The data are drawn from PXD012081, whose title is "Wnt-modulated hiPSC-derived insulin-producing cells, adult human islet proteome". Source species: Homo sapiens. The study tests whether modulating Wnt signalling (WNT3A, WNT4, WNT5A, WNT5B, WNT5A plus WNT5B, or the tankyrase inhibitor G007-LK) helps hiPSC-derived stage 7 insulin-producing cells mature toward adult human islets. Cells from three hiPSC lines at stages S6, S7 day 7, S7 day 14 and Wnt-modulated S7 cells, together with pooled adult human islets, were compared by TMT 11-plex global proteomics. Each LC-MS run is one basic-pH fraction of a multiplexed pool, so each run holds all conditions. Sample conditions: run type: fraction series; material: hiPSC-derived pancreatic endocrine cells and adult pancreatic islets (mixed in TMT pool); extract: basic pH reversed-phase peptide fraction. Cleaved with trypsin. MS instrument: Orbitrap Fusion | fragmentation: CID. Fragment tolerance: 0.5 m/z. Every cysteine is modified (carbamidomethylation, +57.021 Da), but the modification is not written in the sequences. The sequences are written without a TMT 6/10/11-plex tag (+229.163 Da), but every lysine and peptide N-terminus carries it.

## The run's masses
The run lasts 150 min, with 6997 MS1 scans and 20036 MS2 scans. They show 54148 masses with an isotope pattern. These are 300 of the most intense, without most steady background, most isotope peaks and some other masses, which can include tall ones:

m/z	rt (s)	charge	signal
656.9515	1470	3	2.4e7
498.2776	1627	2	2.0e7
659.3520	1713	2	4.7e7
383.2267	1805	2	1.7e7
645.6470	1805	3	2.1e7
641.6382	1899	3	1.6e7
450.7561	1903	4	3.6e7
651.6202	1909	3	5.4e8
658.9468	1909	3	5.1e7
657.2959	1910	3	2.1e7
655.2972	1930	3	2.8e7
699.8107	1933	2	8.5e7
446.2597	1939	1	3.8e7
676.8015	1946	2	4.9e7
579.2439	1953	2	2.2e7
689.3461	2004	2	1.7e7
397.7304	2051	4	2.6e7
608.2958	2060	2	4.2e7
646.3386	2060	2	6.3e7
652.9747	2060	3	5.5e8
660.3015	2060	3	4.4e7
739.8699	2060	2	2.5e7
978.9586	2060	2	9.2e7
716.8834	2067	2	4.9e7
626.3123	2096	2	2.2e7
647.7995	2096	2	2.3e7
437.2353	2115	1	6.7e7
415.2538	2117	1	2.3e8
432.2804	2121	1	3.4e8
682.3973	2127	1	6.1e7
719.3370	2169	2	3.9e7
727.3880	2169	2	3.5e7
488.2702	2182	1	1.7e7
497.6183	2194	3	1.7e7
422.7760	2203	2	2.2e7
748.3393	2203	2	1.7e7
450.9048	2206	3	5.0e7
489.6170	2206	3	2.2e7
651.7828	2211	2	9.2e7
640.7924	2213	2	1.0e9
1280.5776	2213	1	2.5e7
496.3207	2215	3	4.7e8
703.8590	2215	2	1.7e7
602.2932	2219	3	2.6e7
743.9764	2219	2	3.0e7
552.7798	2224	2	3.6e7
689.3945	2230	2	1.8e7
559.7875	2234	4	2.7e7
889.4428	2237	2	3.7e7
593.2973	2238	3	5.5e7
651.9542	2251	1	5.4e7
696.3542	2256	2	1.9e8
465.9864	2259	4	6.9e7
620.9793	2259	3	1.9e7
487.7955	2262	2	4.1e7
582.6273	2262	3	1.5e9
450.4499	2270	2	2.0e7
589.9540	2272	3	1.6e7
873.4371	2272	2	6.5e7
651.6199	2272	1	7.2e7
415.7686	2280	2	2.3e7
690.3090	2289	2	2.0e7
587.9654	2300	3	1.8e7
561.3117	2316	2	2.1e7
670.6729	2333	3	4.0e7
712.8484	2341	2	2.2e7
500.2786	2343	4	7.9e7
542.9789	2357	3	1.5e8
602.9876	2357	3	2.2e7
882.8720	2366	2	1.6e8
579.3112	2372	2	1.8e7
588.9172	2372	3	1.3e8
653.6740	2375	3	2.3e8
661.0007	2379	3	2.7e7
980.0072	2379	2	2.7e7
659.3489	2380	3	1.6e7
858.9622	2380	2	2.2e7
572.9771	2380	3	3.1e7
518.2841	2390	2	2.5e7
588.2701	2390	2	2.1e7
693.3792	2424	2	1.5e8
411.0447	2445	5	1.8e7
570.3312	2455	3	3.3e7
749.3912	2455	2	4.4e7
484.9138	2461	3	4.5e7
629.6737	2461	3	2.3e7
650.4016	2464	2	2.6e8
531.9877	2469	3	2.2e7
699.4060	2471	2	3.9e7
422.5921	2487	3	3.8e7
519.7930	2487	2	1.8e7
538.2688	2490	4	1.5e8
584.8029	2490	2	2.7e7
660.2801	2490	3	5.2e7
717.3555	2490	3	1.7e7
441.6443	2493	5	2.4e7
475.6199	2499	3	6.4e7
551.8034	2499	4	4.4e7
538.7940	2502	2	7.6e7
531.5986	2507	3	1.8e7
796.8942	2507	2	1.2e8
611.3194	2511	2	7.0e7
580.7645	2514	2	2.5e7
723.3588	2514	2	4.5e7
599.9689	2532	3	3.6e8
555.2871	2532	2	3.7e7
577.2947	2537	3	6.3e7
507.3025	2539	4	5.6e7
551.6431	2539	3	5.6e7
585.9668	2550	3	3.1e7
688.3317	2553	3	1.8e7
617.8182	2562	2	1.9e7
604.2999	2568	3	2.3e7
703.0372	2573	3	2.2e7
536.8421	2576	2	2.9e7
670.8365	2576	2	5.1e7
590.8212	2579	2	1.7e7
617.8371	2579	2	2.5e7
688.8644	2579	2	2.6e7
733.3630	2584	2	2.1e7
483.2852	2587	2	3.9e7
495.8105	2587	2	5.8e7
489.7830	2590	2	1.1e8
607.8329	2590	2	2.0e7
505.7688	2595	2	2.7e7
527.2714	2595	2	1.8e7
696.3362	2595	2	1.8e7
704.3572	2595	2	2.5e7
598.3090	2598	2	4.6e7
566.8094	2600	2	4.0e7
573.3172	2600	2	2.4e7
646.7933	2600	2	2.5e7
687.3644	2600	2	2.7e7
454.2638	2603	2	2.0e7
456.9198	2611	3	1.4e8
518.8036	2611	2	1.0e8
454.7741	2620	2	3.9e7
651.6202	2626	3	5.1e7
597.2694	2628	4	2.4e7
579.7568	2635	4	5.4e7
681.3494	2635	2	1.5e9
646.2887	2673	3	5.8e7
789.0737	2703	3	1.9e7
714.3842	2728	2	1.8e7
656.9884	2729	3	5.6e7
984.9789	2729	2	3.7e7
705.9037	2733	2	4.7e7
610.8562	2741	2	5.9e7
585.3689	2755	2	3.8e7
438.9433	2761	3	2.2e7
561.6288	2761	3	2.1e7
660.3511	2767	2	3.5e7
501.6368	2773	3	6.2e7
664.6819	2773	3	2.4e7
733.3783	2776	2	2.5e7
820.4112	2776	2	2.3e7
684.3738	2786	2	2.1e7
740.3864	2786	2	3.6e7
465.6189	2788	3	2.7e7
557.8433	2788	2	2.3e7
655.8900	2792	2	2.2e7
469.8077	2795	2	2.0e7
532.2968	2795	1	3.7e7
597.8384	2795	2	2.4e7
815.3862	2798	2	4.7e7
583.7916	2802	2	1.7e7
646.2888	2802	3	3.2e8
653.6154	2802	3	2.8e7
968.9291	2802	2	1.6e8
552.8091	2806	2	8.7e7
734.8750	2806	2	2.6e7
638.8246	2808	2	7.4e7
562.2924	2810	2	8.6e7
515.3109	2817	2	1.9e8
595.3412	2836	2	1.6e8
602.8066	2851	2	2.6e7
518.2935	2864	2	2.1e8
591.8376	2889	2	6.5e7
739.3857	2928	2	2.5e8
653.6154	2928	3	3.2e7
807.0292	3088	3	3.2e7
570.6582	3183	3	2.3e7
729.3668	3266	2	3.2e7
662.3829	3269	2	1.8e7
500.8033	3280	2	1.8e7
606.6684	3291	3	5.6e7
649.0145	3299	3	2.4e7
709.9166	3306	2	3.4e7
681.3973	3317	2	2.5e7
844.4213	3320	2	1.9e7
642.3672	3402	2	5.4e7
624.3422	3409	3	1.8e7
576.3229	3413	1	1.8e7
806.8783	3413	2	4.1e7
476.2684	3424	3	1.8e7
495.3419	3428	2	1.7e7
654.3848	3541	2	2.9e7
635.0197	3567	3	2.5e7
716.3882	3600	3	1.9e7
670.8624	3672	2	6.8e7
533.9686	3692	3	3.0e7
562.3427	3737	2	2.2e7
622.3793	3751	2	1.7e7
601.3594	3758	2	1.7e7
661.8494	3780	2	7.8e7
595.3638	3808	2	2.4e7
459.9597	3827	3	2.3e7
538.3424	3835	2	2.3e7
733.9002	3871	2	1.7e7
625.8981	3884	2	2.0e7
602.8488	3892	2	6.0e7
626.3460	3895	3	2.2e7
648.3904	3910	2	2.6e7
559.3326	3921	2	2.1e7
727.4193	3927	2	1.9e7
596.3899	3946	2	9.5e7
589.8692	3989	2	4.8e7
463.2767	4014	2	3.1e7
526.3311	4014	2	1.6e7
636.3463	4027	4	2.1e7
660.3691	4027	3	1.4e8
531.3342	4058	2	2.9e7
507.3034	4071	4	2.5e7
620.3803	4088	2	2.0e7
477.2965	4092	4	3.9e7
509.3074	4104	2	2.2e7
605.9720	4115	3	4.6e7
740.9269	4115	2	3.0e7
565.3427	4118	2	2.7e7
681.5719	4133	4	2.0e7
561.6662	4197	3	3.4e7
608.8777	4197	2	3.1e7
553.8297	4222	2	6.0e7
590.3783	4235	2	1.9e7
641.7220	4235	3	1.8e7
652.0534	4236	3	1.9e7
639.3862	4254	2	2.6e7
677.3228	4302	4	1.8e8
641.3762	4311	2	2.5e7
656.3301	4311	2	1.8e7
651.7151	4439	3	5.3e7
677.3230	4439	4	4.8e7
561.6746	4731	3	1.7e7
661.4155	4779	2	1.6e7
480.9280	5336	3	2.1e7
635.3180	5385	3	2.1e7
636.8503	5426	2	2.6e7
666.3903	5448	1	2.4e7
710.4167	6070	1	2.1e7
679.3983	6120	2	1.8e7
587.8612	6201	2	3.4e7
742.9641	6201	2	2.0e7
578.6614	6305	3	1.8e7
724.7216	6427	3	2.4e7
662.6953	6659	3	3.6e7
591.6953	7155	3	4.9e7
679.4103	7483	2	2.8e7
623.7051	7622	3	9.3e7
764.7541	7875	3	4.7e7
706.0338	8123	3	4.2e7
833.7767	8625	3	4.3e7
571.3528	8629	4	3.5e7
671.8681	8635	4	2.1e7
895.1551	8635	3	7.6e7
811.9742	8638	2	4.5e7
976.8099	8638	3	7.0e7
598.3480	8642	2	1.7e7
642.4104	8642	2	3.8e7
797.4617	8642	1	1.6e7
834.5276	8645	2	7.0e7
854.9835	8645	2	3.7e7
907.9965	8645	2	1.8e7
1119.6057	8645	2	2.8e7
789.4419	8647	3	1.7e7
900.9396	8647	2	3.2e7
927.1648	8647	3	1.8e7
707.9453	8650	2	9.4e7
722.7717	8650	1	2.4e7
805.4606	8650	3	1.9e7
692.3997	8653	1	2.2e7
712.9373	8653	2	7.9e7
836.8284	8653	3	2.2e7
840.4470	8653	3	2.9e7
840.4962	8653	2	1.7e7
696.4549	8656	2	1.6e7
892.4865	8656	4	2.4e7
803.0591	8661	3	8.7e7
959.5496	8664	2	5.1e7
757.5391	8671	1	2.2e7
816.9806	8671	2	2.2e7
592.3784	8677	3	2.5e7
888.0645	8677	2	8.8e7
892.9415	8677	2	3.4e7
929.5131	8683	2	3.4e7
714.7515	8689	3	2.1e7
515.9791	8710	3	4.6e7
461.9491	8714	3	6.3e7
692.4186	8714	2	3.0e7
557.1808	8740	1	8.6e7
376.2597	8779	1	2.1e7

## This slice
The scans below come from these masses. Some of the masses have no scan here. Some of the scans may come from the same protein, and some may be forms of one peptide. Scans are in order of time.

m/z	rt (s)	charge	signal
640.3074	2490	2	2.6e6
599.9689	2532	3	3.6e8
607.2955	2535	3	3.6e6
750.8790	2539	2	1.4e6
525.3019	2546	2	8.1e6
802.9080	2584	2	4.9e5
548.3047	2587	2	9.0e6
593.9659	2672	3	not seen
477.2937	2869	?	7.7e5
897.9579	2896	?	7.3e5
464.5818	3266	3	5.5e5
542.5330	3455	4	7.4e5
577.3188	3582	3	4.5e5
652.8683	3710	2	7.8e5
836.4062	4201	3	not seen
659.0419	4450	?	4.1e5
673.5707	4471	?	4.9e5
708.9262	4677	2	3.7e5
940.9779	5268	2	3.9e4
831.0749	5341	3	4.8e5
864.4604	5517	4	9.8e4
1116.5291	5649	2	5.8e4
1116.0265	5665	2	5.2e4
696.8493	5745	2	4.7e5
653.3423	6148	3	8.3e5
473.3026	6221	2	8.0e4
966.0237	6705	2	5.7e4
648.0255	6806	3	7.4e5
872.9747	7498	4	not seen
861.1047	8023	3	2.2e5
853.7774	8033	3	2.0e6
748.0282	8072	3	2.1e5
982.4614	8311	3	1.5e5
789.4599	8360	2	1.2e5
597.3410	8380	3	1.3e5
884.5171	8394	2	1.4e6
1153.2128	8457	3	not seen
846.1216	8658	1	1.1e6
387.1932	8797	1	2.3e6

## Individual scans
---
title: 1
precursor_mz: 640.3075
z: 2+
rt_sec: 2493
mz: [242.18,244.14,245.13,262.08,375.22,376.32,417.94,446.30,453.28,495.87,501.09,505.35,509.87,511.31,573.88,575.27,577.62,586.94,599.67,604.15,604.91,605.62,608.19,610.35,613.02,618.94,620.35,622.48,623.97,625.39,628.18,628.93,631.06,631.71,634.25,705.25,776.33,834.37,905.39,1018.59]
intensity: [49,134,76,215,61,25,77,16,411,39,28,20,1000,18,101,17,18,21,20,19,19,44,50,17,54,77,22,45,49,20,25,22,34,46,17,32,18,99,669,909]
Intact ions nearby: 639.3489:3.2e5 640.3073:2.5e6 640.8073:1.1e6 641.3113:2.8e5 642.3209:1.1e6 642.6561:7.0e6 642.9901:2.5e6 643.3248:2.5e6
Proposed sequence: MTDQEAIQD
ID confidence: 0.99
Protein: Nucleophosmin (NPM1, P06748)
What each peak is: 262.08 = y2+, 375.22 = y3+, 705.25 = b4+, 834.37 = b5+, 905.39 = b6+, 1018.59 = b7+, 244.14 = y2-H2O+

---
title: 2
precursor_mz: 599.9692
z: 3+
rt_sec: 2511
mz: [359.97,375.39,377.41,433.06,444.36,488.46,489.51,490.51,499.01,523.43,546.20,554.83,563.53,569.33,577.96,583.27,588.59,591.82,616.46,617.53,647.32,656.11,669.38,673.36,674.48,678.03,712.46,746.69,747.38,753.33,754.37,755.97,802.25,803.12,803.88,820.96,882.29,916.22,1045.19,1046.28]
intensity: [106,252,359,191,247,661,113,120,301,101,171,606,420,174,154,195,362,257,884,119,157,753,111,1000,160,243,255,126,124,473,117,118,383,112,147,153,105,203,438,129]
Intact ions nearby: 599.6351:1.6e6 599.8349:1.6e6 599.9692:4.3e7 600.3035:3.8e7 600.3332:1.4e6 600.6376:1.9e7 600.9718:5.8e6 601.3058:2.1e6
Proposed sequence: VDNDENEHQLSLR
ID confidence: 0.99
Protein: Nucleophosmin (NPM1, P06748)
What each peak is: 375.39 = y3+, 488.46 = y4+, 616.46 = y5+, 753.33 = y6+, 377.41 = y6++, 499.01 = y8++, 563.53 = y9++, 678.03 = y11++, 444.36 = b2+, 673.36 = b4+, 802.25 = b5+, 523.43 = b7++, 591.82 = b8++, 656.11 = b9++, 712.46 = b10++, 755.97 = b11++, 489.51 = y4+ iso1, 617.53 = y5+ iso1, 674.48 = b4+ iso1, 754.37 = y6+ iso1, 803.12 = b5+ iso1

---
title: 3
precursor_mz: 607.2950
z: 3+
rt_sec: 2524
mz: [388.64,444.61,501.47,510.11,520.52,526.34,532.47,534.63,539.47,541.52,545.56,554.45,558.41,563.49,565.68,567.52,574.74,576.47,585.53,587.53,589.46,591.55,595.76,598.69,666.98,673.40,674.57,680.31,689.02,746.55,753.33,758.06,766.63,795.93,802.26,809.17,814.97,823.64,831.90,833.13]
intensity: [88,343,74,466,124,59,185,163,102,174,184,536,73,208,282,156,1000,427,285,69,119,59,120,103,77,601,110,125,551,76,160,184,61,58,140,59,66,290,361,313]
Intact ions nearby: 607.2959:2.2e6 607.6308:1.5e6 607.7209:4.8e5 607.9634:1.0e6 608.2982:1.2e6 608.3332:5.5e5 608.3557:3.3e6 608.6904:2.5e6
Relative to scan 2, this peptide measures about 21.98 Da heavier. Recurring here: that scan's b4+, b5+ and y6+. Moved by the same mass, divided by the ion's charge: that scan's b7++ to 534.63, b9++ to 666.98, y8++ to 510.11, y9++ to 574.74, y11++ to 689.02.
Proposed sequence: VDNDENEHQLSLR with a sodium ion in place of a proton (+21.982 Da); the site is not settled
ID confidence: 0.90
Protein: Nucleophosmin (NPM1, P06748)
What each peak is: 753.33 = y6+, 510.11 = y8++, 574.74 = y9++, 689.02 = y11++, 746.55 = y12++, 558.41 = b3+, 673.40 = b4+, 802.26 = b5+, 534.63 = b7++, 666.98 = b9++, 823.64 = b12++, 758.06 = b11-H2O++, 674.57 = b4+ iso1

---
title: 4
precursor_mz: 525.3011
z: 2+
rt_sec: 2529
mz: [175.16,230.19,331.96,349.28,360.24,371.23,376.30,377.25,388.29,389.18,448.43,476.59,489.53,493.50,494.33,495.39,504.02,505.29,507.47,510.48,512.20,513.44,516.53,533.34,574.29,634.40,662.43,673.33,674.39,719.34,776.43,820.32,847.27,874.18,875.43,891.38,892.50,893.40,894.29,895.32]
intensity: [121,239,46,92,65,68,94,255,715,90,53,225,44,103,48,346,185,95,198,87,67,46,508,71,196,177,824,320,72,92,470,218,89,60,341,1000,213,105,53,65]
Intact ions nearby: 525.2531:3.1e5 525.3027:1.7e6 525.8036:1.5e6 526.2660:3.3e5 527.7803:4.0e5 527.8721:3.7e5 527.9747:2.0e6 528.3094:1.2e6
Proposed sequence: FVGEGGVR
ID confidence: 0.99
Protein: Pancreatic secretory granule membrane major glycoprotein GP2 (GP2, P55259)
What each peak is: 175.16 = y1+, 388.29 = y4+, 574.29 = y6+, 673.33 = y7+, 377.25 = b1+, 533.34 = b3+, 662.43 = b4+, 719.34 = b5+, 776.43 = b6+, 875.43 = b7+, 371.23 = y4-NH3+, 349.28 = a1+, 448.43 = a2+, 505.29 = a3+, 634.40 = a4+, 516.53 = parent-H2O++, 389.18 = y4+ iso1, 674.39 = y7+ iso1

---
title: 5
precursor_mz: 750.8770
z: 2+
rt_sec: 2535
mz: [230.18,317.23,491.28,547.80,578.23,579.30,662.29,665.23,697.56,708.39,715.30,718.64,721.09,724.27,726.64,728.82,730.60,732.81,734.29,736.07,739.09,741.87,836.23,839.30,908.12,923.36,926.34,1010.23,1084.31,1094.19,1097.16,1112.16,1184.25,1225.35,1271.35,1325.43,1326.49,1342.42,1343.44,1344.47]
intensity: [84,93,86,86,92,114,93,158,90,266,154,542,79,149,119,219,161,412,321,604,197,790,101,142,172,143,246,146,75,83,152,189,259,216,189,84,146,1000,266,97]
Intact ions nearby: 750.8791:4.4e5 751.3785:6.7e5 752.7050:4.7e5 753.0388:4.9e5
Proposed sequence: SSSSSSSSWLTR
ID confidence: 0.99
Protein: Emerin (EMD, P50402)
What each peak is: 662.29 = y5+, 836.23 = y7+, 923.36 = y8+, 1010.23 = y9+, 1097.16 = y10+, 1184.25 = y11+, 317.23 = b1+, 491.28 = b3+, 578.23 = b4+, 665.23 = b5+, 839.30 = b7+, 926.34 = b8+, 1112.16 = b9+, 1225.35 = b10+, 1326.49 = b11+, 734.29 = b6-H2O+, 908.12 = b8-H2O+, 1094.19 = b9-H2O+, 1084.31 = a9+, 741.87 = parent-H2O++

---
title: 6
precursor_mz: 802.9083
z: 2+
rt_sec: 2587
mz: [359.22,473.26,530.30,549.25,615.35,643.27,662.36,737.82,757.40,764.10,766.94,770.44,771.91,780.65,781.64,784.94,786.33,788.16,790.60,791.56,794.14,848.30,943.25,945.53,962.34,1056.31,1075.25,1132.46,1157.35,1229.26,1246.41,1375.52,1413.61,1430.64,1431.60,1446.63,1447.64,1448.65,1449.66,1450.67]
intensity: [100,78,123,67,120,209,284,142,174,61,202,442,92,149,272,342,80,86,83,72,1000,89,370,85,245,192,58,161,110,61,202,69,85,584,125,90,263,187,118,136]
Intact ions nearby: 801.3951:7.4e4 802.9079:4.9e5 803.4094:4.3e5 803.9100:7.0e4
Proposed sequence: ENGINGELTSADR
ID confidence: 0.99
Protein: Microtubule-associated protein 2 (MAP2, P11137)
What each peak is: 549.25 = y5+, 662.36 = y6+, 848.30 = y8+, 962.34 = y9+, 1075.25 = y10+, 1132.46 = y11+, 1246.41 = y12+, 359.22 = b1+, 473.26 = b2+, 530.30 = b3+, 643.27 = b4+, 757.40 = b5+, 943.25 = b7+, 1056.31 = b8+, 1157.35 = b9+, 1430.64 = b12+, 1229.26 = y12-NH3+, 1413.61 = b12-NH3+, 615.35 = a4+, 786.33 = a6+, 794.14 = parent-H2O++, 1431.60 = b12+ iso1

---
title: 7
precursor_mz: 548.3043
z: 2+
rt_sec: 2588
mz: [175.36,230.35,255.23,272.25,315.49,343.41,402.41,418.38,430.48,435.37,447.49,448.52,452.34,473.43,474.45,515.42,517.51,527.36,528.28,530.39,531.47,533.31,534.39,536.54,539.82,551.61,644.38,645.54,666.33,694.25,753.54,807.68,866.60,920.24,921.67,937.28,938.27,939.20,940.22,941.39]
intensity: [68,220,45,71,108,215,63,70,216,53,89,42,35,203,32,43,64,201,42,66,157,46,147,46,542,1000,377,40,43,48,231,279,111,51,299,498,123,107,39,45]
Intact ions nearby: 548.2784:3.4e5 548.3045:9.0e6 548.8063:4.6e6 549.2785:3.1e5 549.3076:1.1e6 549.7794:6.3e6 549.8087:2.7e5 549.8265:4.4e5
Proposed sequence: LSDVYNR
ID confidence: 0.99
Protein: Phenazine biosynthesis-like domain-containing protein (PBLD, P30039)
What each peak is: 175.36 = y1+, 452.34 = y3+, 551.61 = y4+, 753.54 = y6+, 343.41 = b1+, 430.48 = b2+, 644.38 = b4+, 807.68 = b5+, 921.67 = b6+, 272.25 = y2-NH3+, 435.37 = y3-NH3+, 534.39 = y4-NH3+, 527.36 = b3-H2O+, 315.49 = a1+, 402.41 = a2+, 517.51 = a3+, 528.28 = b3-H2O+ iso1, 645.54 = b4+ iso1

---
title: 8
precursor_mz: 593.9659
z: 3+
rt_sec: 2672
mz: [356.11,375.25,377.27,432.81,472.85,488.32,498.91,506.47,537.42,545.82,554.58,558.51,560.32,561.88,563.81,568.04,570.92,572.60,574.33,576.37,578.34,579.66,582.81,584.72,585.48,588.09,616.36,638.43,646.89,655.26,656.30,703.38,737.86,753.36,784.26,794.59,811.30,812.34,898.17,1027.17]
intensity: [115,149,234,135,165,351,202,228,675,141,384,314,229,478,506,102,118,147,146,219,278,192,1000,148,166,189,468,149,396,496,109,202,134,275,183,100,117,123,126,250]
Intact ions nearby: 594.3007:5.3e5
Against scan 2, the neutral mass is about 18.01 Da lighter. Recurring here: that scan's y3+, y4+, y5+, y6+, y6++ and y8++. Shifted by that mass, divided by the ion's charge: scan 2's b4+ to 655.26, b5+ to 784.26, b8++ to 582.81, b9++ to 646.89, b10++ to 703.38.
Proposed sequence: VDND(-18.01)ENEHQLSLR
ID confidence: 0.65
Alternative assignments: VD(-18.01)NDENEHQLSLR - 0.20
Protein: Nucleophosmin (NPM1, P06748)
What each peak is (best match): 375.25 = y3+, 488.32 = y4+, 616.36 = y5+, 753.36 = y6+, 377.27 = y6++, 498.91 = y8++, 655.26 = b4+, 784.26 = b5+, 582.81 = b8++, 646.89 = b9++, 703.38 = b10++, 432.81 = y7-H2O++, 737.86 = b11-H2O++, 794.59 = b12-H2O++, 588.09 = parent-H2O+++, 656.30 = b4+ iso1

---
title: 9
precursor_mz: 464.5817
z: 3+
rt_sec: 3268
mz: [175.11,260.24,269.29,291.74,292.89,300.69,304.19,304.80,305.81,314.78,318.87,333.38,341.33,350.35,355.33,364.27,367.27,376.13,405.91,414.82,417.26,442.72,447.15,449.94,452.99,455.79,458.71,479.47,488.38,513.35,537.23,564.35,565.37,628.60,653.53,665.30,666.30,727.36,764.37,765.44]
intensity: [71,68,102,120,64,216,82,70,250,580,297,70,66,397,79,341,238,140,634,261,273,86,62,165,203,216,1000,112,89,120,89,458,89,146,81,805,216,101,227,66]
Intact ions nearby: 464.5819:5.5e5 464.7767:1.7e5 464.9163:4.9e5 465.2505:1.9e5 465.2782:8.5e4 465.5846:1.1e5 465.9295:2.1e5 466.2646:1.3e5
Proposed sequence: HTCVTFLER
ID confidence: 0.60
Alternative assignments: HTCVTFIER - 0.40
Protein: Bone morphogenetic protein 1 (BMP1, P13497) (or a close relative)
What each peak is (best match): 175.11 = y1+, 304.19 = y2+, 417.26 = y3+, 564.35 = y4+, 665.30 = y5+, 333.38 = y5++, 764.37 = y6+, 513.35 = y8++, 367.27 = b1+, 314.78 = b3++, 727.36 = b4+, 364.27 = b4++, 414.82 = b5++, 488.38 = b6++, 355.33 = b4-H2O++, 405.91 = b5-H2O++, 479.47 = b6-H2O++, 458.71 = parent-H2O+++, 565.37 = y4+ iso1, 666.30 = y5+ iso1, 765.44 = y6+ iso1

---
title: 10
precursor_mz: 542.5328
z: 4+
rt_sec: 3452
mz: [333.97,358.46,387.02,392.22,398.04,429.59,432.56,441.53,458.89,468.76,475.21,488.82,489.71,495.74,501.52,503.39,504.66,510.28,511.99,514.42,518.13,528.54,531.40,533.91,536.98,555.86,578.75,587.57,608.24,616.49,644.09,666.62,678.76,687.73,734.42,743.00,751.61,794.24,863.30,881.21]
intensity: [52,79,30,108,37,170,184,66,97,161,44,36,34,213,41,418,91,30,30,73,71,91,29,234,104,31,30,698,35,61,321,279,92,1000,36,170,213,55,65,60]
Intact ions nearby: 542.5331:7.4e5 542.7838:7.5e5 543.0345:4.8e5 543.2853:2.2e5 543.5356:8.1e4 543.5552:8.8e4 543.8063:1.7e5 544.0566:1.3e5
Proposed sequence: DSAYQSITHYRPVSASR
ID confidence: 0.99
Protein: Emerin (EMD, P50402)
What each peak is: 616.49 = y6+, 536.98 = y9++, 587.57 = y10++, 392.22 = y10+++, 644.09 = y11++, 687.73 = y12++, 458.89 = y12+++, 751.61 = y13++, 503.39 = b3+, 666.62 = b4+, 432.56 = b2+ or b6-H2O++

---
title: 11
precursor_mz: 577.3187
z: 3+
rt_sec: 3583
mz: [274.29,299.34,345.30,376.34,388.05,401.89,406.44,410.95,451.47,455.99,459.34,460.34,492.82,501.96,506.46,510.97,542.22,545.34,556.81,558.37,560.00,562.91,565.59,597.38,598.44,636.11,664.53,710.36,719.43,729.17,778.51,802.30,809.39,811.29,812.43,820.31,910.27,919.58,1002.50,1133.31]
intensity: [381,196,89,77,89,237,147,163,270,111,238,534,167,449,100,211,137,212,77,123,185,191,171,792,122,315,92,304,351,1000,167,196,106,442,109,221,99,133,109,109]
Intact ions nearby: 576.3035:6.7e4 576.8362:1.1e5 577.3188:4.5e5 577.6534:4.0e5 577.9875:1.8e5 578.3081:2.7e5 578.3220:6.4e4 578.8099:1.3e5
Proposed sequence: AGTPYTVTLHGEVR
ID confidence: 0.99
Protein: Tenascin (TNC, P24821)
What each peak is: 274.29 = y2+, 460.34 = y4+, 597.38 = y5+, 299.34 = y5++, 710.36 = y6+, 811.29 = y7+, 406.44 = y7++, 455.99 = y8++, 506.46 = y9++, 459.34 = b3+, 719.43 = b5+, 410.95 = b6++, 919.58 = b7+, 510.97 = b8++, 636.11 = b10++, 664.53 = b11++, 729.17 = b12++, 778.51 = b13++, 451.47 = b7-H2O++, 501.96 = b8-H2O++, 558.37 = b9-H2O++, 598.44 = y5+ iso1, 812.43 = y7+ iso1

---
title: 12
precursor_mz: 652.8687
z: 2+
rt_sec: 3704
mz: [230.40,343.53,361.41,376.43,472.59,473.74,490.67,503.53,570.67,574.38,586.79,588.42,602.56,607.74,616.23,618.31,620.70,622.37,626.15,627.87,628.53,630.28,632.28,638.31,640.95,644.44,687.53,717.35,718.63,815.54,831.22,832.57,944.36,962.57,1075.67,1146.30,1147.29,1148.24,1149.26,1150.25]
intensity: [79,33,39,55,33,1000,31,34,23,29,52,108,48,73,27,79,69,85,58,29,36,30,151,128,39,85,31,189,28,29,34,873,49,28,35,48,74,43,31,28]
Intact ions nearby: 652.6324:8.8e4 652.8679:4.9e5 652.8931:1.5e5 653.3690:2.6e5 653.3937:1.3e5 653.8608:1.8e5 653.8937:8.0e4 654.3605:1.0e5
Proposed sequence: LCVDDPK
ID confidence: 0.98
Protein: Plexin-A1 (PLXNA1, Q9UIW2)
What each peak is: 376.43 = y1+, 473.74 = y2+, 588.42 = y3+, 962.57 = y6+, 503.53 = b2+, 602.56 = b3+, 717.35 = b4+, 832.57 = b5+, 574.38 = a3+

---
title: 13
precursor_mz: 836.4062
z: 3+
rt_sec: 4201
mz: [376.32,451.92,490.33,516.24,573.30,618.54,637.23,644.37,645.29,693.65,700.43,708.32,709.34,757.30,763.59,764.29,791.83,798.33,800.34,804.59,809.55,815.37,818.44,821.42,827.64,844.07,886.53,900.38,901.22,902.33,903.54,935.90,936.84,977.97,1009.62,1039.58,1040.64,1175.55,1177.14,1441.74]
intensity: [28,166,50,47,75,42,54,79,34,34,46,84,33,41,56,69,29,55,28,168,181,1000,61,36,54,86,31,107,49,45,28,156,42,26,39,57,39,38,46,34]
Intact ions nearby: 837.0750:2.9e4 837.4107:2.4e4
Proposed sequence: RGEQSDEGFYQCLAM(+15.99)NK
ID confidence: 0.99
Protein: Protogenin (PRTG, Q2VWP7)
What each peak is: 376.32 = y1+, 490.33 = y2+, 637.23 = y3+, 708.32 = y4+, 821.42 = y5+, 700.43 = b4+, 451.92 = b6++, 516.24 = b7++, 618.54 = b9++, 844.07 = b12++, 900.38 = b13++, 935.90 = b14++, 1009.62 = b15++, 804.59 = y5-NH3+, 709.34 = y4+ iso1

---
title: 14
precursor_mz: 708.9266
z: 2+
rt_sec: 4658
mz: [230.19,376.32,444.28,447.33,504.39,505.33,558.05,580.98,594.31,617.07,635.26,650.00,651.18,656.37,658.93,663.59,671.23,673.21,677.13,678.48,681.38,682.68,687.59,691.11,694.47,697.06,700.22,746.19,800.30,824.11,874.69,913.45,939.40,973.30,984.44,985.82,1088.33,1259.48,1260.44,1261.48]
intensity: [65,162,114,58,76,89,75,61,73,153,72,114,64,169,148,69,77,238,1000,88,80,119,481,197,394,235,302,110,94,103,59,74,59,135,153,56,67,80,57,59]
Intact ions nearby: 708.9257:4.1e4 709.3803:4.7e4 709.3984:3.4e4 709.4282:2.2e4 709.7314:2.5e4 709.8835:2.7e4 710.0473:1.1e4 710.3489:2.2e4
Proposed sequence: VDNIEIQK
ID confidence: 0.99
Protein: Tetratricopeptide repeat protein 14 (TTC14, Q96N46)
What each peak is: 376.32 = y1+, 504.39 = y2+, 617.07 = y3+, 746.19 = y4+, 973.30 = y6+, 1088.33 = y7+, 444.28 = b2+, 558.05 = b3+, 671.23 = b4+, 800.30 = b5+, 913.45 = b6+, 700.22 = parent-H2O++

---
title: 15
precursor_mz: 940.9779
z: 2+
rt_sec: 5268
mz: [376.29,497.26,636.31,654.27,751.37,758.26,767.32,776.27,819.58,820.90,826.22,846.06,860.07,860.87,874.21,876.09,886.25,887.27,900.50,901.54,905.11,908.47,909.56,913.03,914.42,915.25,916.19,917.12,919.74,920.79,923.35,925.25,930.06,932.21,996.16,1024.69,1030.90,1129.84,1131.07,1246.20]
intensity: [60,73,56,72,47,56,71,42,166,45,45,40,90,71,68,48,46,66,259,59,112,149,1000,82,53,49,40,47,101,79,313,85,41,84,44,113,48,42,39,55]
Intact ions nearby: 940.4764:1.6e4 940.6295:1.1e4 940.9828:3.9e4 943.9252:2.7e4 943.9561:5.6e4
Proposed sequence: no reliable match

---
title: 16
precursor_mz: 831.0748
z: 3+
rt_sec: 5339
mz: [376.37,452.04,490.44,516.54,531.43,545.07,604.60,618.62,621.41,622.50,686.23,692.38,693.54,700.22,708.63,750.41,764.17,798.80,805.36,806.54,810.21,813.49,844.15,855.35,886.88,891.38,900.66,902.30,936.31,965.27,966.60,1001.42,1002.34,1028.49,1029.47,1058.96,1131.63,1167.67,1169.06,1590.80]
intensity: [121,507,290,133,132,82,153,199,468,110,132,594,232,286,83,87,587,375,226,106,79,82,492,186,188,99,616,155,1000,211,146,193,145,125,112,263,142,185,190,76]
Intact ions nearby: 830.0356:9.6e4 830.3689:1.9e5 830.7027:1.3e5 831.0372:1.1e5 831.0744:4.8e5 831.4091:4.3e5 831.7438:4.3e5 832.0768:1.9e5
Relative to scan 13, the neutral mass is about 15.99 Da lighter. Recurring here: that scan's b6++, b7++, b9++, b12++, b13++, b14++, y1+ and y2+. Moved by the same mass, divided by the ion's charge: scan 13's b15++ to 1001.42, y3+ to 621.41, y4+ to 692.38, y5+ to 805.36.
Proposed sequence: RGEQSDEGFYQCLAMNK
ID confidence: 0.99
Protein: Protogenin (PRTG, Q2VWP7)
What each peak is: 376.37 = y1+, 490.44 = y2+, 621.41 = y3+, 692.38 = y4+, 805.36 = y5+, 965.27 = y6+, 700.22 = b4+, 902.30 = b6+, 452.04 = b6++, 516.54 = b7++, 545.07 = b8++, 618.62 = b9++, 764.17 = b11++, 844.15 = b12++, 900.66 = b13++, 936.31 = b14++, 1001.42 = b15++, 1058.96 = b16++, 891.38 = b13-H2O++, 622.50 = y3+ iso1, 693.54 = y4+ iso1, 806.54 = y5+ iso1

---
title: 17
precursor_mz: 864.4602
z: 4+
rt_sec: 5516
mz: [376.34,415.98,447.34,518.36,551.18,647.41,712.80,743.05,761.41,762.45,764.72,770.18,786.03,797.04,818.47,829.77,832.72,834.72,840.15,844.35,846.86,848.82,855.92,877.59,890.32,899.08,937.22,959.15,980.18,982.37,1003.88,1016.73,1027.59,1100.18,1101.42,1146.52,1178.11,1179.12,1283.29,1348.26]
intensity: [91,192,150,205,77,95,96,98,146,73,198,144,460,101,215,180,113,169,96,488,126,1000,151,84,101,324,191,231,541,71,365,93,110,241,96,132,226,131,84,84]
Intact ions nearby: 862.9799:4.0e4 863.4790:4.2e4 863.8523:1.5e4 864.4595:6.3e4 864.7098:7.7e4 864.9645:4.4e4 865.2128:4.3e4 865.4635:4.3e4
Proposed sequence: QKDIFAM(+15.99)DDKSENEPIENEAAK
ID confidence: 0.99
Protein: Succinate--CoA ligase [GDP-forming] subunit beta, mitochondrial (SUCLG2, Q96I99)
What each peak is: 376.34 = y1+, 447.34 = y2+, 518.36 = y3+, 647.41 = y4+, 761.41 = y5+, 551.18 = y8++, 959.15 = y13++, 1016.73 = y14++, 415.98 = b3++, 770.18 = b9++, 743.05 = b13+++, 1178.11 = b14++, 786.03 = b14+++, 818.47 = b15+++, 1283.29 = b16++, 855.92 = b16+++, 899.08 = b17+++, 937.22 = b18+++, 980.18 = b19+++, 1003.88 = b20+++, 762.45 = y5+ iso1

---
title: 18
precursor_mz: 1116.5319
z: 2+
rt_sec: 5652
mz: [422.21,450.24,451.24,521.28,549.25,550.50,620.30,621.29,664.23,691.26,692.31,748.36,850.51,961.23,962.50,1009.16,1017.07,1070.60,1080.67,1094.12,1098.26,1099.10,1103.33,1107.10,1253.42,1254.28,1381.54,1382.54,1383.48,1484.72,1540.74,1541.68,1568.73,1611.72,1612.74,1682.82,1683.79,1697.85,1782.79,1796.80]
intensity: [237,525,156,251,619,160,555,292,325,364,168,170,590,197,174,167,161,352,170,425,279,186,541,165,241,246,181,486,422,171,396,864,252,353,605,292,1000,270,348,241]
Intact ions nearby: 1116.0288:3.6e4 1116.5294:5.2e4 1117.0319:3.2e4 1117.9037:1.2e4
Proposed sequence: GYVAAGTCLMQ(+0.98)GEEVTCR
ID confidence: 0.90
Protein: Cleavage and polyadenylation specificity factor subunit 1 (CPSF1, Q10570)
What each peak is: 664.23 = y5+, 850.51 = y7+, 1484.72 = y12+, 1541.68 = y13+, 1612.74 = y14+, 1683.79 = y15+, 1782.79 = y16+, 450.24 = b2+, 549.25 = b3+, 620.30 = b4+, 691.26 = b5+, 748.36 = b6+, 1253.42 = b10+, 1382.54 = b11+, 1568.73 = b13+, 1697.85 = b14+, 1796.80 = b15+, 962.50 = y8-NH3+, 422.21 = a2+, 521.28 = a3+, 451.24 = b2+ iso1, 621.29 = b4+ iso1, 692.31 = b5+ iso1

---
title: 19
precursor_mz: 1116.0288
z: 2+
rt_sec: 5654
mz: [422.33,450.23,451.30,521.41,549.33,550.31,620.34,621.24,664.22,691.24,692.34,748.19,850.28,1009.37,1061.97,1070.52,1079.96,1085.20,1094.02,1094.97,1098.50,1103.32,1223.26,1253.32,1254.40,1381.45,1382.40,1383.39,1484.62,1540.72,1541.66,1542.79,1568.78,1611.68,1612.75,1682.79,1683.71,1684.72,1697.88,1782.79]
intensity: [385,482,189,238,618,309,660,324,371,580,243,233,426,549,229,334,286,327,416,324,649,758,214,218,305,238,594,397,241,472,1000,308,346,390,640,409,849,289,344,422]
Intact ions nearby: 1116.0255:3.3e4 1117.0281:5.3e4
Relative to scan 18, the neutral mass is about 1.01 Da lighter. Recurring here: that scan's b2+, b3+, b4+, b5+, b6+, b10+, y5+ and y7+.
Proposed sequence: GYVAAGTCLMQGEEVTCR
ID confidence: 0.99
Protein: Cleavage and polyadenylation specificity factor subunit 1 (CPSF1, Q10570)
What each peak is: 664.22 = y5+, 850.28 = y7+, 1382.40 = y11+, 1540.72 = y13+, 1611.68 = y14+, 1682.79 = y15+, 450.23 = b2+, 549.33 = b3+, 620.34 = b4+, 691.24 = b5+, 748.19 = b6+, 1009.37 = b8+, 1253.32 = b10+, 1381.45 = b11+, 422.33 = a2+, 521.41 = a3+, 451.30 = b2+ iso1, 621.24 = b4+ iso1, 692.34 = b5+ iso1, 1383.39 = y11+ iso1

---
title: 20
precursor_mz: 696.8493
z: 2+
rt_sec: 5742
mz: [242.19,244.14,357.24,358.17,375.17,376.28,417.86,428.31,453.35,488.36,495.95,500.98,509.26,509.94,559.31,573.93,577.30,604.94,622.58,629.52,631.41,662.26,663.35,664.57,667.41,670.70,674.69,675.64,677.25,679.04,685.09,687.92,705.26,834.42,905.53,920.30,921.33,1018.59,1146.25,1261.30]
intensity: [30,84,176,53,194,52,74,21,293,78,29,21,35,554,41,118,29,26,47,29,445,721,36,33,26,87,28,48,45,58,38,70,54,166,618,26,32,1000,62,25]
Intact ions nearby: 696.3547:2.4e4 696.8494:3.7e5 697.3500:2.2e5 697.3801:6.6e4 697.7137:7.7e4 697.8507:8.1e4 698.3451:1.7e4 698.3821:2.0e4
Against scan 1, the neutral mass is about 113.08 Da heavier. The peaks in common include scan 1's b4+, b5+, b6+ and b7+. Shifted by that mass: that scan's y2+ to 375.17 (y3+ here), y3+ to 488.36 (y4+ here).
Proposed sequence: MTDQEAIQDL
ID confidence: 0.99
Protein: Nucleophosmin (NPM1, P06748)
What each peak is: 375.17 = y3+, 488.36 = y4+, 577.30 = b3+, 705.26 = b4+, 834.42 = b5+, 905.53 = b6+, 1018.59 = b7+, 357.24 = y3-H2O+, 677.25 = a4+, 687.92 = parent-H2O++, 376.28 = y3+ iso1

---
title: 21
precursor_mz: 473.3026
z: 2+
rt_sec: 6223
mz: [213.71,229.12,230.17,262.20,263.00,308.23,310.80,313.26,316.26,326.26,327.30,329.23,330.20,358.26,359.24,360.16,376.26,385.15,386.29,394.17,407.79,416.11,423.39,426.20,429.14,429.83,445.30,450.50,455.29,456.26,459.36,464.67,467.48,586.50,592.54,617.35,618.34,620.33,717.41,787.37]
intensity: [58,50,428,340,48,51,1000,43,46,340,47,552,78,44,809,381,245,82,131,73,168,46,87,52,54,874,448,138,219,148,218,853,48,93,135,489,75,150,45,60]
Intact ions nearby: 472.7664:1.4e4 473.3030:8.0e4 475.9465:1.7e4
Proposed sequence: VPPPPPI
ID confidence: 0.95
Alternative assignments: VPPPPPL - 0.05
Protein: Heterogeneous nuclear ribonucleoproteins C1/C2 (HNRNPC, P07910) (or a close relative)
What each peak is (best match): 229.12 = y2+, 326.26 = y3+, 423.39 = y4+, 617.35 = y6+, 329.23 = b1+, 426.20 = b2+, 620.33 = b4+, 717.41 = b5+, 308.23 = y3-H2O+, 464.67 = parent-H2O++, 618.34 = y6+ iso1

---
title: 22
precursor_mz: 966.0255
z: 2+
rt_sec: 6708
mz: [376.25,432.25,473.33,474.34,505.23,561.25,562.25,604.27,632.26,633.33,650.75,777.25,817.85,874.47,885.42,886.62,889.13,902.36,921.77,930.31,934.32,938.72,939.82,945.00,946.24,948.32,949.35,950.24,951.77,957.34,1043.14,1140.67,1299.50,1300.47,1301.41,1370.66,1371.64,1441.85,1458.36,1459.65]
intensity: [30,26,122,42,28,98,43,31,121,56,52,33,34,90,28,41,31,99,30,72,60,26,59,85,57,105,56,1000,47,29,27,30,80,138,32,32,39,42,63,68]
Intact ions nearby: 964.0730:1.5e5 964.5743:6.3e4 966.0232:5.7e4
Proposed sequence: MAEAPPSEAMTLPK
ID confidence: 0.90
Protein: Microtubule-associated protein 2 (MAP2, P11137)
What each peak is: 376.25 = y1+, 473.33 = y2+, 1299.50 = y10+, 1370.66 = y11+, 432.25 = b2+, 561.25 = b3+, 632.26 = b4+, 604.27 = a4+, 885.42 = a7+, 474.34 = y2+ iso1, 562.25 = b3+ iso1, 633.33 = b4+ iso1

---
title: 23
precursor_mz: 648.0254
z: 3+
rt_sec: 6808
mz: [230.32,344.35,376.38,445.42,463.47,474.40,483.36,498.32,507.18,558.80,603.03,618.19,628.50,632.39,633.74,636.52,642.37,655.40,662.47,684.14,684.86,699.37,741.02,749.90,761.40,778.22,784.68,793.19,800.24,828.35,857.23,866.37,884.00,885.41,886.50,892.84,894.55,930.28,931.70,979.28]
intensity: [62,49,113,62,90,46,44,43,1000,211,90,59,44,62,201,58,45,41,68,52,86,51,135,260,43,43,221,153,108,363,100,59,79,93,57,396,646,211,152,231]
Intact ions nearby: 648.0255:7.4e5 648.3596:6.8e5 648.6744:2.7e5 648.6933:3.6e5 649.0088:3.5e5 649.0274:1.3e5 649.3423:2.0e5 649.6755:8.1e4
Proposed sequence: NTPLCDSFVFRK
ID confidence: 0.99
Protein: Fatty acid CoA ligase Acsl3 (ACSL3, O95573)
What each peak is: 376.38 = y1+, 463.47 = y5++, 507.18 = y6++, 749.90 = y10++, 800.24 = y11++, 344.35 = b1+, 445.42 = b2+, 655.40 = b4+, 632.39 = b9++, 662.47 = y3-NH3+, 642.37 = parent-H2O+++

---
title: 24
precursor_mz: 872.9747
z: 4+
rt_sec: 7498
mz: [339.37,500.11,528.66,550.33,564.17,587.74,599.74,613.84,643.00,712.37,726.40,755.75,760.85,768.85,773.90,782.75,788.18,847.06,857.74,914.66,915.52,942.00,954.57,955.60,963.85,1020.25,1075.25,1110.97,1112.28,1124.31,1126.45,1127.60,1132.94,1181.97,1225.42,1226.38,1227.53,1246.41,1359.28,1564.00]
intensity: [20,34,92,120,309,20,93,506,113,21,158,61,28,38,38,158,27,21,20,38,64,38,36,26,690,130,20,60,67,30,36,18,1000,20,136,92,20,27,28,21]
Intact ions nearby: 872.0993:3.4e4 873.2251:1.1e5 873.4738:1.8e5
Proposed sequence: KWPQGAVPQLPPSAPATSEMTTTPERPR
ID confidence: 0.90
Protein: Multifunctional protein CAD (CAD, P27708)
What each peak is: 963.85 = y18++, 643.00 = y18+++, 1020.25 = y19++, 1132.94 = y21++, 1246.41 = y24++, 500.11 = b4++, 528.66 = b5++, 564.17 = b6++, 613.84 = b7++, 726.40 = b9++, 1564.00 = b10+, 954.57 = y18-H2O++, 1075.25 = y20-H2O++, 782.75 = b10++ or y22-H2O+++

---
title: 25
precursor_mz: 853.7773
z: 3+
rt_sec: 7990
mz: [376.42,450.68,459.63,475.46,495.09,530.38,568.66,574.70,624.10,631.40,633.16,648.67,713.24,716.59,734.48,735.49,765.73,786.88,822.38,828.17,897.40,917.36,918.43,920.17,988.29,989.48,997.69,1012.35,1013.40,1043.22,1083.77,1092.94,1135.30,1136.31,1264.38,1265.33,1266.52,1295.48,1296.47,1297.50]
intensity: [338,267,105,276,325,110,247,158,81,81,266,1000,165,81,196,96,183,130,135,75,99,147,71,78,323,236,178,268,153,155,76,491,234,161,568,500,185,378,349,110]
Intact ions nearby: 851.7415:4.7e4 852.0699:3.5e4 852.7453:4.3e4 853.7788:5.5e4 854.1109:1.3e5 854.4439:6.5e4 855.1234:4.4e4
Proposed sequence: NSVTGGTAAFEPSVDYCVVK
ID confidence: 0.99
Protein: Multifunctional protein CAD (CAD, P27708)
What each peak is: 376.42 = y1+, 734.48 = y4+, 897.40 = y5+, 1012.35 = y6+, 1295.48 = y9+, 648.67 = y9++, 713.24 = y10++, 786.88 = y11++, 822.38 = y12++, 530.38 = b3+, 631.40 = b4+, 917.36 = b8+, 988.29 = b9+, 1135.30 = b10+, 568.66 = b10++, 1264.38 = b11+, 633.16 = b11++, 1043.22 = b18++, 1092.94 = b19++, 828.17 = b7-H2O+, 735.49 = y4+ iso1, 918.43 = b8+ iso1, 989.48 = b9+ iso1, 1013.40 = y6+ iso1, 1136.31 = b10+ iso1, 1265.33 = b11+ iso1, 1296.47 = y9+ iso1

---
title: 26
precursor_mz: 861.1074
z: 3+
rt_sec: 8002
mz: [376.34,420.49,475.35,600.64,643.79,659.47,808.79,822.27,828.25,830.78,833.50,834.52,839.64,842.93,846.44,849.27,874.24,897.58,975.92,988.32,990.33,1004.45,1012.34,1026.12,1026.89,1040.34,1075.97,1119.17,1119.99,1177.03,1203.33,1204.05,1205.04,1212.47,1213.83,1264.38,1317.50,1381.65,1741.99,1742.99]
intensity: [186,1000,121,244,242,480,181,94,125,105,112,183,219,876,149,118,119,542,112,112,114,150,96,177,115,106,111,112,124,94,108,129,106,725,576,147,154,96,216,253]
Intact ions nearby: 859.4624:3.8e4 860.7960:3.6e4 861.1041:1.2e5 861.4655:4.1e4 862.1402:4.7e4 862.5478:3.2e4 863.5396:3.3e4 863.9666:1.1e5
Proposed sequence: no reliable match

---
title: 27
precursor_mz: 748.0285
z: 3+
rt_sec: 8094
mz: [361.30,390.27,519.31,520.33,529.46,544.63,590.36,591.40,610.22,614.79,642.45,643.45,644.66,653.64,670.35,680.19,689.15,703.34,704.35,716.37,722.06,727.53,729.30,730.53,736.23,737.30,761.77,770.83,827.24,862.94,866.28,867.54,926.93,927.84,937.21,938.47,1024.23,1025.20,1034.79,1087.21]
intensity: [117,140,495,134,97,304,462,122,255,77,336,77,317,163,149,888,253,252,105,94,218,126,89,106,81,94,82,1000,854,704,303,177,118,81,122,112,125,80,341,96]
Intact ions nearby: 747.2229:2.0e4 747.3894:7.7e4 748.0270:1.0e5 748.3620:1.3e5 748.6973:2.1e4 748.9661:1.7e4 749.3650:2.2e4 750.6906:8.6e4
Proposed sequence: MPAISDQDMSAYLAEQSR
ID confidence: 0.99
Protein: Plexin-A1 (PLXNA1, Q9UIW2)
What each peak is: 390.27 = y3+, 519.31 = y4+, 590.36 = y5+, 703.34 = y6+, 866.28 = y7+, 361.30 = b1+, 529.46 = b3+, 642.45 = b4+, 729.30 = b5+, 610.22 = b9++, 653.64 = b10++, 689.15 = b11++, 770.83 = b12++, 827.24 = b13++, 926.93 = b15++, 1034.79 = b17++, 520.33 = y4+ iso1, 591.40 = y5+ iso1, 643.45 = b4+ iso1, 704.35 = y6+ iso1

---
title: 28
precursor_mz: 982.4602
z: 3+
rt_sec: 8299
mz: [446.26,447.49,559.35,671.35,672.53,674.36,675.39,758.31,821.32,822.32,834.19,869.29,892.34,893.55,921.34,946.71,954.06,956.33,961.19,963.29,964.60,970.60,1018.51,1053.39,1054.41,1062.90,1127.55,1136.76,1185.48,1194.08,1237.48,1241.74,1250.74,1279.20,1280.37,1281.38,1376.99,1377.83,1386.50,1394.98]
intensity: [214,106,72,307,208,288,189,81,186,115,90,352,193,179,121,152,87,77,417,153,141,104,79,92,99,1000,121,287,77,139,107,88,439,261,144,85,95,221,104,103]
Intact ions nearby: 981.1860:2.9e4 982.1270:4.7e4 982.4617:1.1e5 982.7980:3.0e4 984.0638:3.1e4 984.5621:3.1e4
Proposed sequence: DNIVSYN(+0.98)DEGGGEEDTQAFDIGTLR
ID confidence: 0.55
Alternative assignments: DNIVSYNDEGGGEEDTQ(+0.98)AFDIGTLR - 0.15; DNIVSYNDEGGGEEDTQAFDIGTLR as its M+1 isotope - 0.10
Protein: Cadherin-10 (CDH10, Q9Y6N8) (or a close relative), if the peptide is right
What each peak is (best match): 446.26 = y4+, 559.35 = y5+, 674.36 = y6+, 821.32 = y7+, 892.34 = y8+, 671.35 = b4+, 758.31 = b5+, 921.34 = b6+, 963.29 = b16++, 1062.90 = b18++, 1136.76 = b19++, 1194.08 = b20++, 1250.74 = b21++, 1279.20 = b22++, 1386.50 = b24++, 1127.55 = b19-H2O++, 1376.99 = b24-H2O++, 822.32 = y7+ iso1

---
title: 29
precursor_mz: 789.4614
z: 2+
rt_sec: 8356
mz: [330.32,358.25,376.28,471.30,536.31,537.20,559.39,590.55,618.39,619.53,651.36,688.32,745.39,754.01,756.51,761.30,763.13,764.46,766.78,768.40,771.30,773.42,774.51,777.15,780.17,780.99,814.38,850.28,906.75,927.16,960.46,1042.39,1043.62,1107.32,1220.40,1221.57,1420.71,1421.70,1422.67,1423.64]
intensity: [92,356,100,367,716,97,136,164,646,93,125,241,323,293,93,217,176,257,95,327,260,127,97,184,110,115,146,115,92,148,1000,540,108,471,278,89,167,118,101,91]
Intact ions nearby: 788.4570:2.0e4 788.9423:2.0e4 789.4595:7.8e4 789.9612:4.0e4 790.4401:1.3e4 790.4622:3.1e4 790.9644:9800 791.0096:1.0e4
Proposed sequence: QIFPVLDCK
ID confidence: 0.99
Protein: ATP-dependent RNA helicase SUPV3L1, mitochondrial (SUPV3L1, Q8IYB8)
What each peak is: 376.28 = y1+, 536.31 = y2+, 651.36 = y3+, 764.46 = y4+, 960.46 = y6+, 1107.32 = y7+, 1220.40 = y8+, 358.25 = b1+, 471.30 = b2+, 618.39 = b3+, 814.38 = b5+, 1042.39 = b7+, 330.32 = a1+, 780.17 = parent-H2O++, 537.20 = y2+ iso1, 619.53 = b3+ iso1, 1221.57 = y8+ iso1

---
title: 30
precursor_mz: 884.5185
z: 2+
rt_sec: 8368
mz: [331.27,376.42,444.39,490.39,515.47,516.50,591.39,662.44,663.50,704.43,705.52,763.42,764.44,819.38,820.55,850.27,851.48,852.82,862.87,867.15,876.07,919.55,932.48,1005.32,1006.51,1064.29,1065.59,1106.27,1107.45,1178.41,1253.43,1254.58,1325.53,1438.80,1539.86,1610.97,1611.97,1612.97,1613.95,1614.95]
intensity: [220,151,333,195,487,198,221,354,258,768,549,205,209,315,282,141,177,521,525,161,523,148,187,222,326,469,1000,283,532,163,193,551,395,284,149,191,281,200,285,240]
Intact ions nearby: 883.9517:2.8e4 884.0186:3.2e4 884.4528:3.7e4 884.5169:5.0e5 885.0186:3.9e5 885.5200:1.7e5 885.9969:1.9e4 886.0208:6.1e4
Proposed sequence: TLAFTSVDLTNK
ID confidence: 0.99
Protein: Acyl-coenzyme A thioesterase 13 (ACOT13, Q9NPJ3)
What each peak is: 376.42 = y1+, 490.39 = y2+, 591.39 = y3+, 704.43 = y4+, 819.38 = y5+, 1005.32 = y7+, 1253.43 = y9+, 331.27 = b1+, 444.39 = b2+, 515.47 = b3+, 662.44 = b4+, 763.42 = b5+, 850.27 = b6+, 516.50 = b3+ iso1

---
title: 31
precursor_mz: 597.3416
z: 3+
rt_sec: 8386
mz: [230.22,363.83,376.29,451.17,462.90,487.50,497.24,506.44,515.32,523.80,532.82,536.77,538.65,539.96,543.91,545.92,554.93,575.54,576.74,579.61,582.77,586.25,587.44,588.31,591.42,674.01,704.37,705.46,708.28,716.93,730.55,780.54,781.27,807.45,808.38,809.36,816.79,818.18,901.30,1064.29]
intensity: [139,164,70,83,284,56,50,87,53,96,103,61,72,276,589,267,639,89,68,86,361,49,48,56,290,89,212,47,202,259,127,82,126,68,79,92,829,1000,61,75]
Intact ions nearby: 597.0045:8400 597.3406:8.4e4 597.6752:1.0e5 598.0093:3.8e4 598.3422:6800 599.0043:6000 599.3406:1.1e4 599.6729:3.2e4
Proposed sequence: TLAFTSVDLTNK with a sodium ion in place of a proton (+21.982 Da) (unlocalised)
ID confidence: 0.40
Protein: Acyl-coenzyme A thioesterase 13 (ACOT13, Q9NPJ3), if the peptide is right
What each peak is: 376.29 = y1+, 591.42 = y3+, 704.37 = y4+, 674.01 = y10++, 730.55 = y11++, 515.32 = b3+, 543.91 = b8++, 708.28 = b11++, 497.24 = b3-H2O+, 487.50 = a3+, 705.46 = y4+ iso1

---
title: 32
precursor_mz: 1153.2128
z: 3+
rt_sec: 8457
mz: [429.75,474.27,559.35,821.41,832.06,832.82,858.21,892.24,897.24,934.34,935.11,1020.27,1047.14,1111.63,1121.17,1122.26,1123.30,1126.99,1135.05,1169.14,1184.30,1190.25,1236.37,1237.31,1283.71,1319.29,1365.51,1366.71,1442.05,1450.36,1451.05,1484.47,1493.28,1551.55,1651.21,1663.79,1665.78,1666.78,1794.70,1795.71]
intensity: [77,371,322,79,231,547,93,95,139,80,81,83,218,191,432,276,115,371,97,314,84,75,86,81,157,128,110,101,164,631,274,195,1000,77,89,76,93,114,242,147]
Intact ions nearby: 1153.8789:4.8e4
Proposed sequence: EDIRDNIVSYNDEGGGEEDTQAFDIGTLR
ID confidence: 0.90
Protein: Cadherin-10 (CDH10, Q9Y6N8) (or a close relative)
What each peak is: 559.35 = y5+, 821.41 = y7+, 892.24 = y8+, 1020.27 = y9+, 1121.17 = y10+, 1236.37 = y11+, 1365.51 = y12+, 1551.55 = y14+, 1665.78 = y16+, 1794.70 = y17+, 474.27 = b2+, 858.21 = b5+, 429.75 = b5++, 1663.79 = b12+, 1047.14 = b17++, 1111.63 = b18++, 1169.14 = b19++, 1283.71 = b21++, 1319.29 = b22++, 1450.36 = b24++, 1122.26 = y10+ iso1, 1237.31 = y11+ iso1, 1366.71 = y12+ iso1, 1666.78 = y16+ iso1, 1795.71 = y17+ iso1

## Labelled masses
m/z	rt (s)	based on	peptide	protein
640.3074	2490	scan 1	MTDQEAIQD	NPM1
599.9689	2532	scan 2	VDNDENEHQLSLR	NPM1
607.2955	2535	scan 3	VDNDENEHQLSLR with a sodium ion in place of a proton (+21.982 Da) (unlocalised)	NPM1
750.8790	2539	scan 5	SSSSSSSSWLTR	EMD
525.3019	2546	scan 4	FVGEGGVR	GP2
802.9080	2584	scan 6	ENGINGELTSADR	MAP2
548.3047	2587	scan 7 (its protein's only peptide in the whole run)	LSDVYNR	PBLD (rests on one peptide)
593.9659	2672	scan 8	VDND(-18.01)ENEHQLSLR (site uncertain)	NPM1
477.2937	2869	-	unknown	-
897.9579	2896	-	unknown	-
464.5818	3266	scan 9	HTCVTFLER (I or L uncertain)	BMP1 (or a close relative)
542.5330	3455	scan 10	DSAYQSITHYRPVSASR	EMD
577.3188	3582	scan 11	AGTPYTVTLHGEVR	TNC
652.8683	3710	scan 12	LCVDDPK	PLXNA1
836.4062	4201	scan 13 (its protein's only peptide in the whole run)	RGEQSDEGFYQCLAM(+15.99)NK	PRTG (rests on one peptide)
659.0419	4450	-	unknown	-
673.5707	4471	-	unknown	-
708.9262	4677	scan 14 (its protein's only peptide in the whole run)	VDNIEIQK	TTC14 (rests on one peptide)
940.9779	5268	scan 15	unknown	-
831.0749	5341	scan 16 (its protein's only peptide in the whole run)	RGEQSDEGFYQCLAMNK	PRTG (rests on one peptide)
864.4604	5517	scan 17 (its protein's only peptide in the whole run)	QKDIFAM(+15.99)DDKSENEPIENEAAK	SUCLG2 (rests on one peptide)
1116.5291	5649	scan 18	GYVAAGTCLMQ(+0.98)GEEVTCR	CPSF1
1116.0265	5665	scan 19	GYVAAGTCLMQGEEVTCR	CPSF1
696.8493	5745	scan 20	MTDQEAIQDL	NPM1
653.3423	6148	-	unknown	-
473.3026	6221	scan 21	VPPPPPI	HNRNPC (or a close relative)
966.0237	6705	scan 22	MAEAPPSEAMTLPK	MAP2
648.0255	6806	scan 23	NTPLCDSFVFRK	ACSL3
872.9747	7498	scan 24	KWPQGAVPQLPPSAPATSEMTTTPERPR	CAD
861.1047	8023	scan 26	unknown	-
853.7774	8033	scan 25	NSVTGGTAAFEPSVDYCVVK	CAD
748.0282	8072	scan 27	MPAISDQDMSAYLAEQSR	PLXNA1
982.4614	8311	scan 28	DNIVSYN(+0.98)DEGGGEEDTQAFDIGTLR (uncertain)	CDH10 (or a close relative), if the peptide is right
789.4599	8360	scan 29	QIFPVLDCK	SUPV3L1
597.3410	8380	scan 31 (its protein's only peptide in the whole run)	TLAFTSVDLTNK with a sodium ion in place of a proton (+21.982 Da) (unlocalised) (only a guess)	ACOT13, if the peptide is right (rests on one peptide)
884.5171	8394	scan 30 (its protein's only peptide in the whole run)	TLAFTSVDLTNK	ACOT13 (rests on one peptide)
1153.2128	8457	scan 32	EDIRDNIVSYNDEGGGEEDTQAFDIGTLR	CDH10 (or a close relative)
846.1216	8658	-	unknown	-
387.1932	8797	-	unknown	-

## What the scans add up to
- Scans 1, 2, 3, 8 and 20: 3 peptides of Nucleophosmin (NPM1, P06748). These scans cover residues 33-45 and 278-287 of its 294 residues.
- Scans 5 and 10: 2 peptides of Emerin (EMD, P50402). These scans cover residues 158-174 and 192-203 of its 254 residues.
- Scans 6 and 22: 2 peptides of Microtubule-associated protein 2 (MAP2, P11137). These scans cover residues 72-84 and 379-392 of its 1827 residues.
- Scans 12 and 27: 2 peptides of Plexin-A1 (PLXNA1, Q9UIW2). These scans cover residues 285-291 and 1823-1840 of its 1896 residues.
- Scans 24 and 25: 2 peptides of Multifunctional protein CAD (CAD, P27708). These scans cover residues 720-739 and 1811-1838 of its 2225 residues.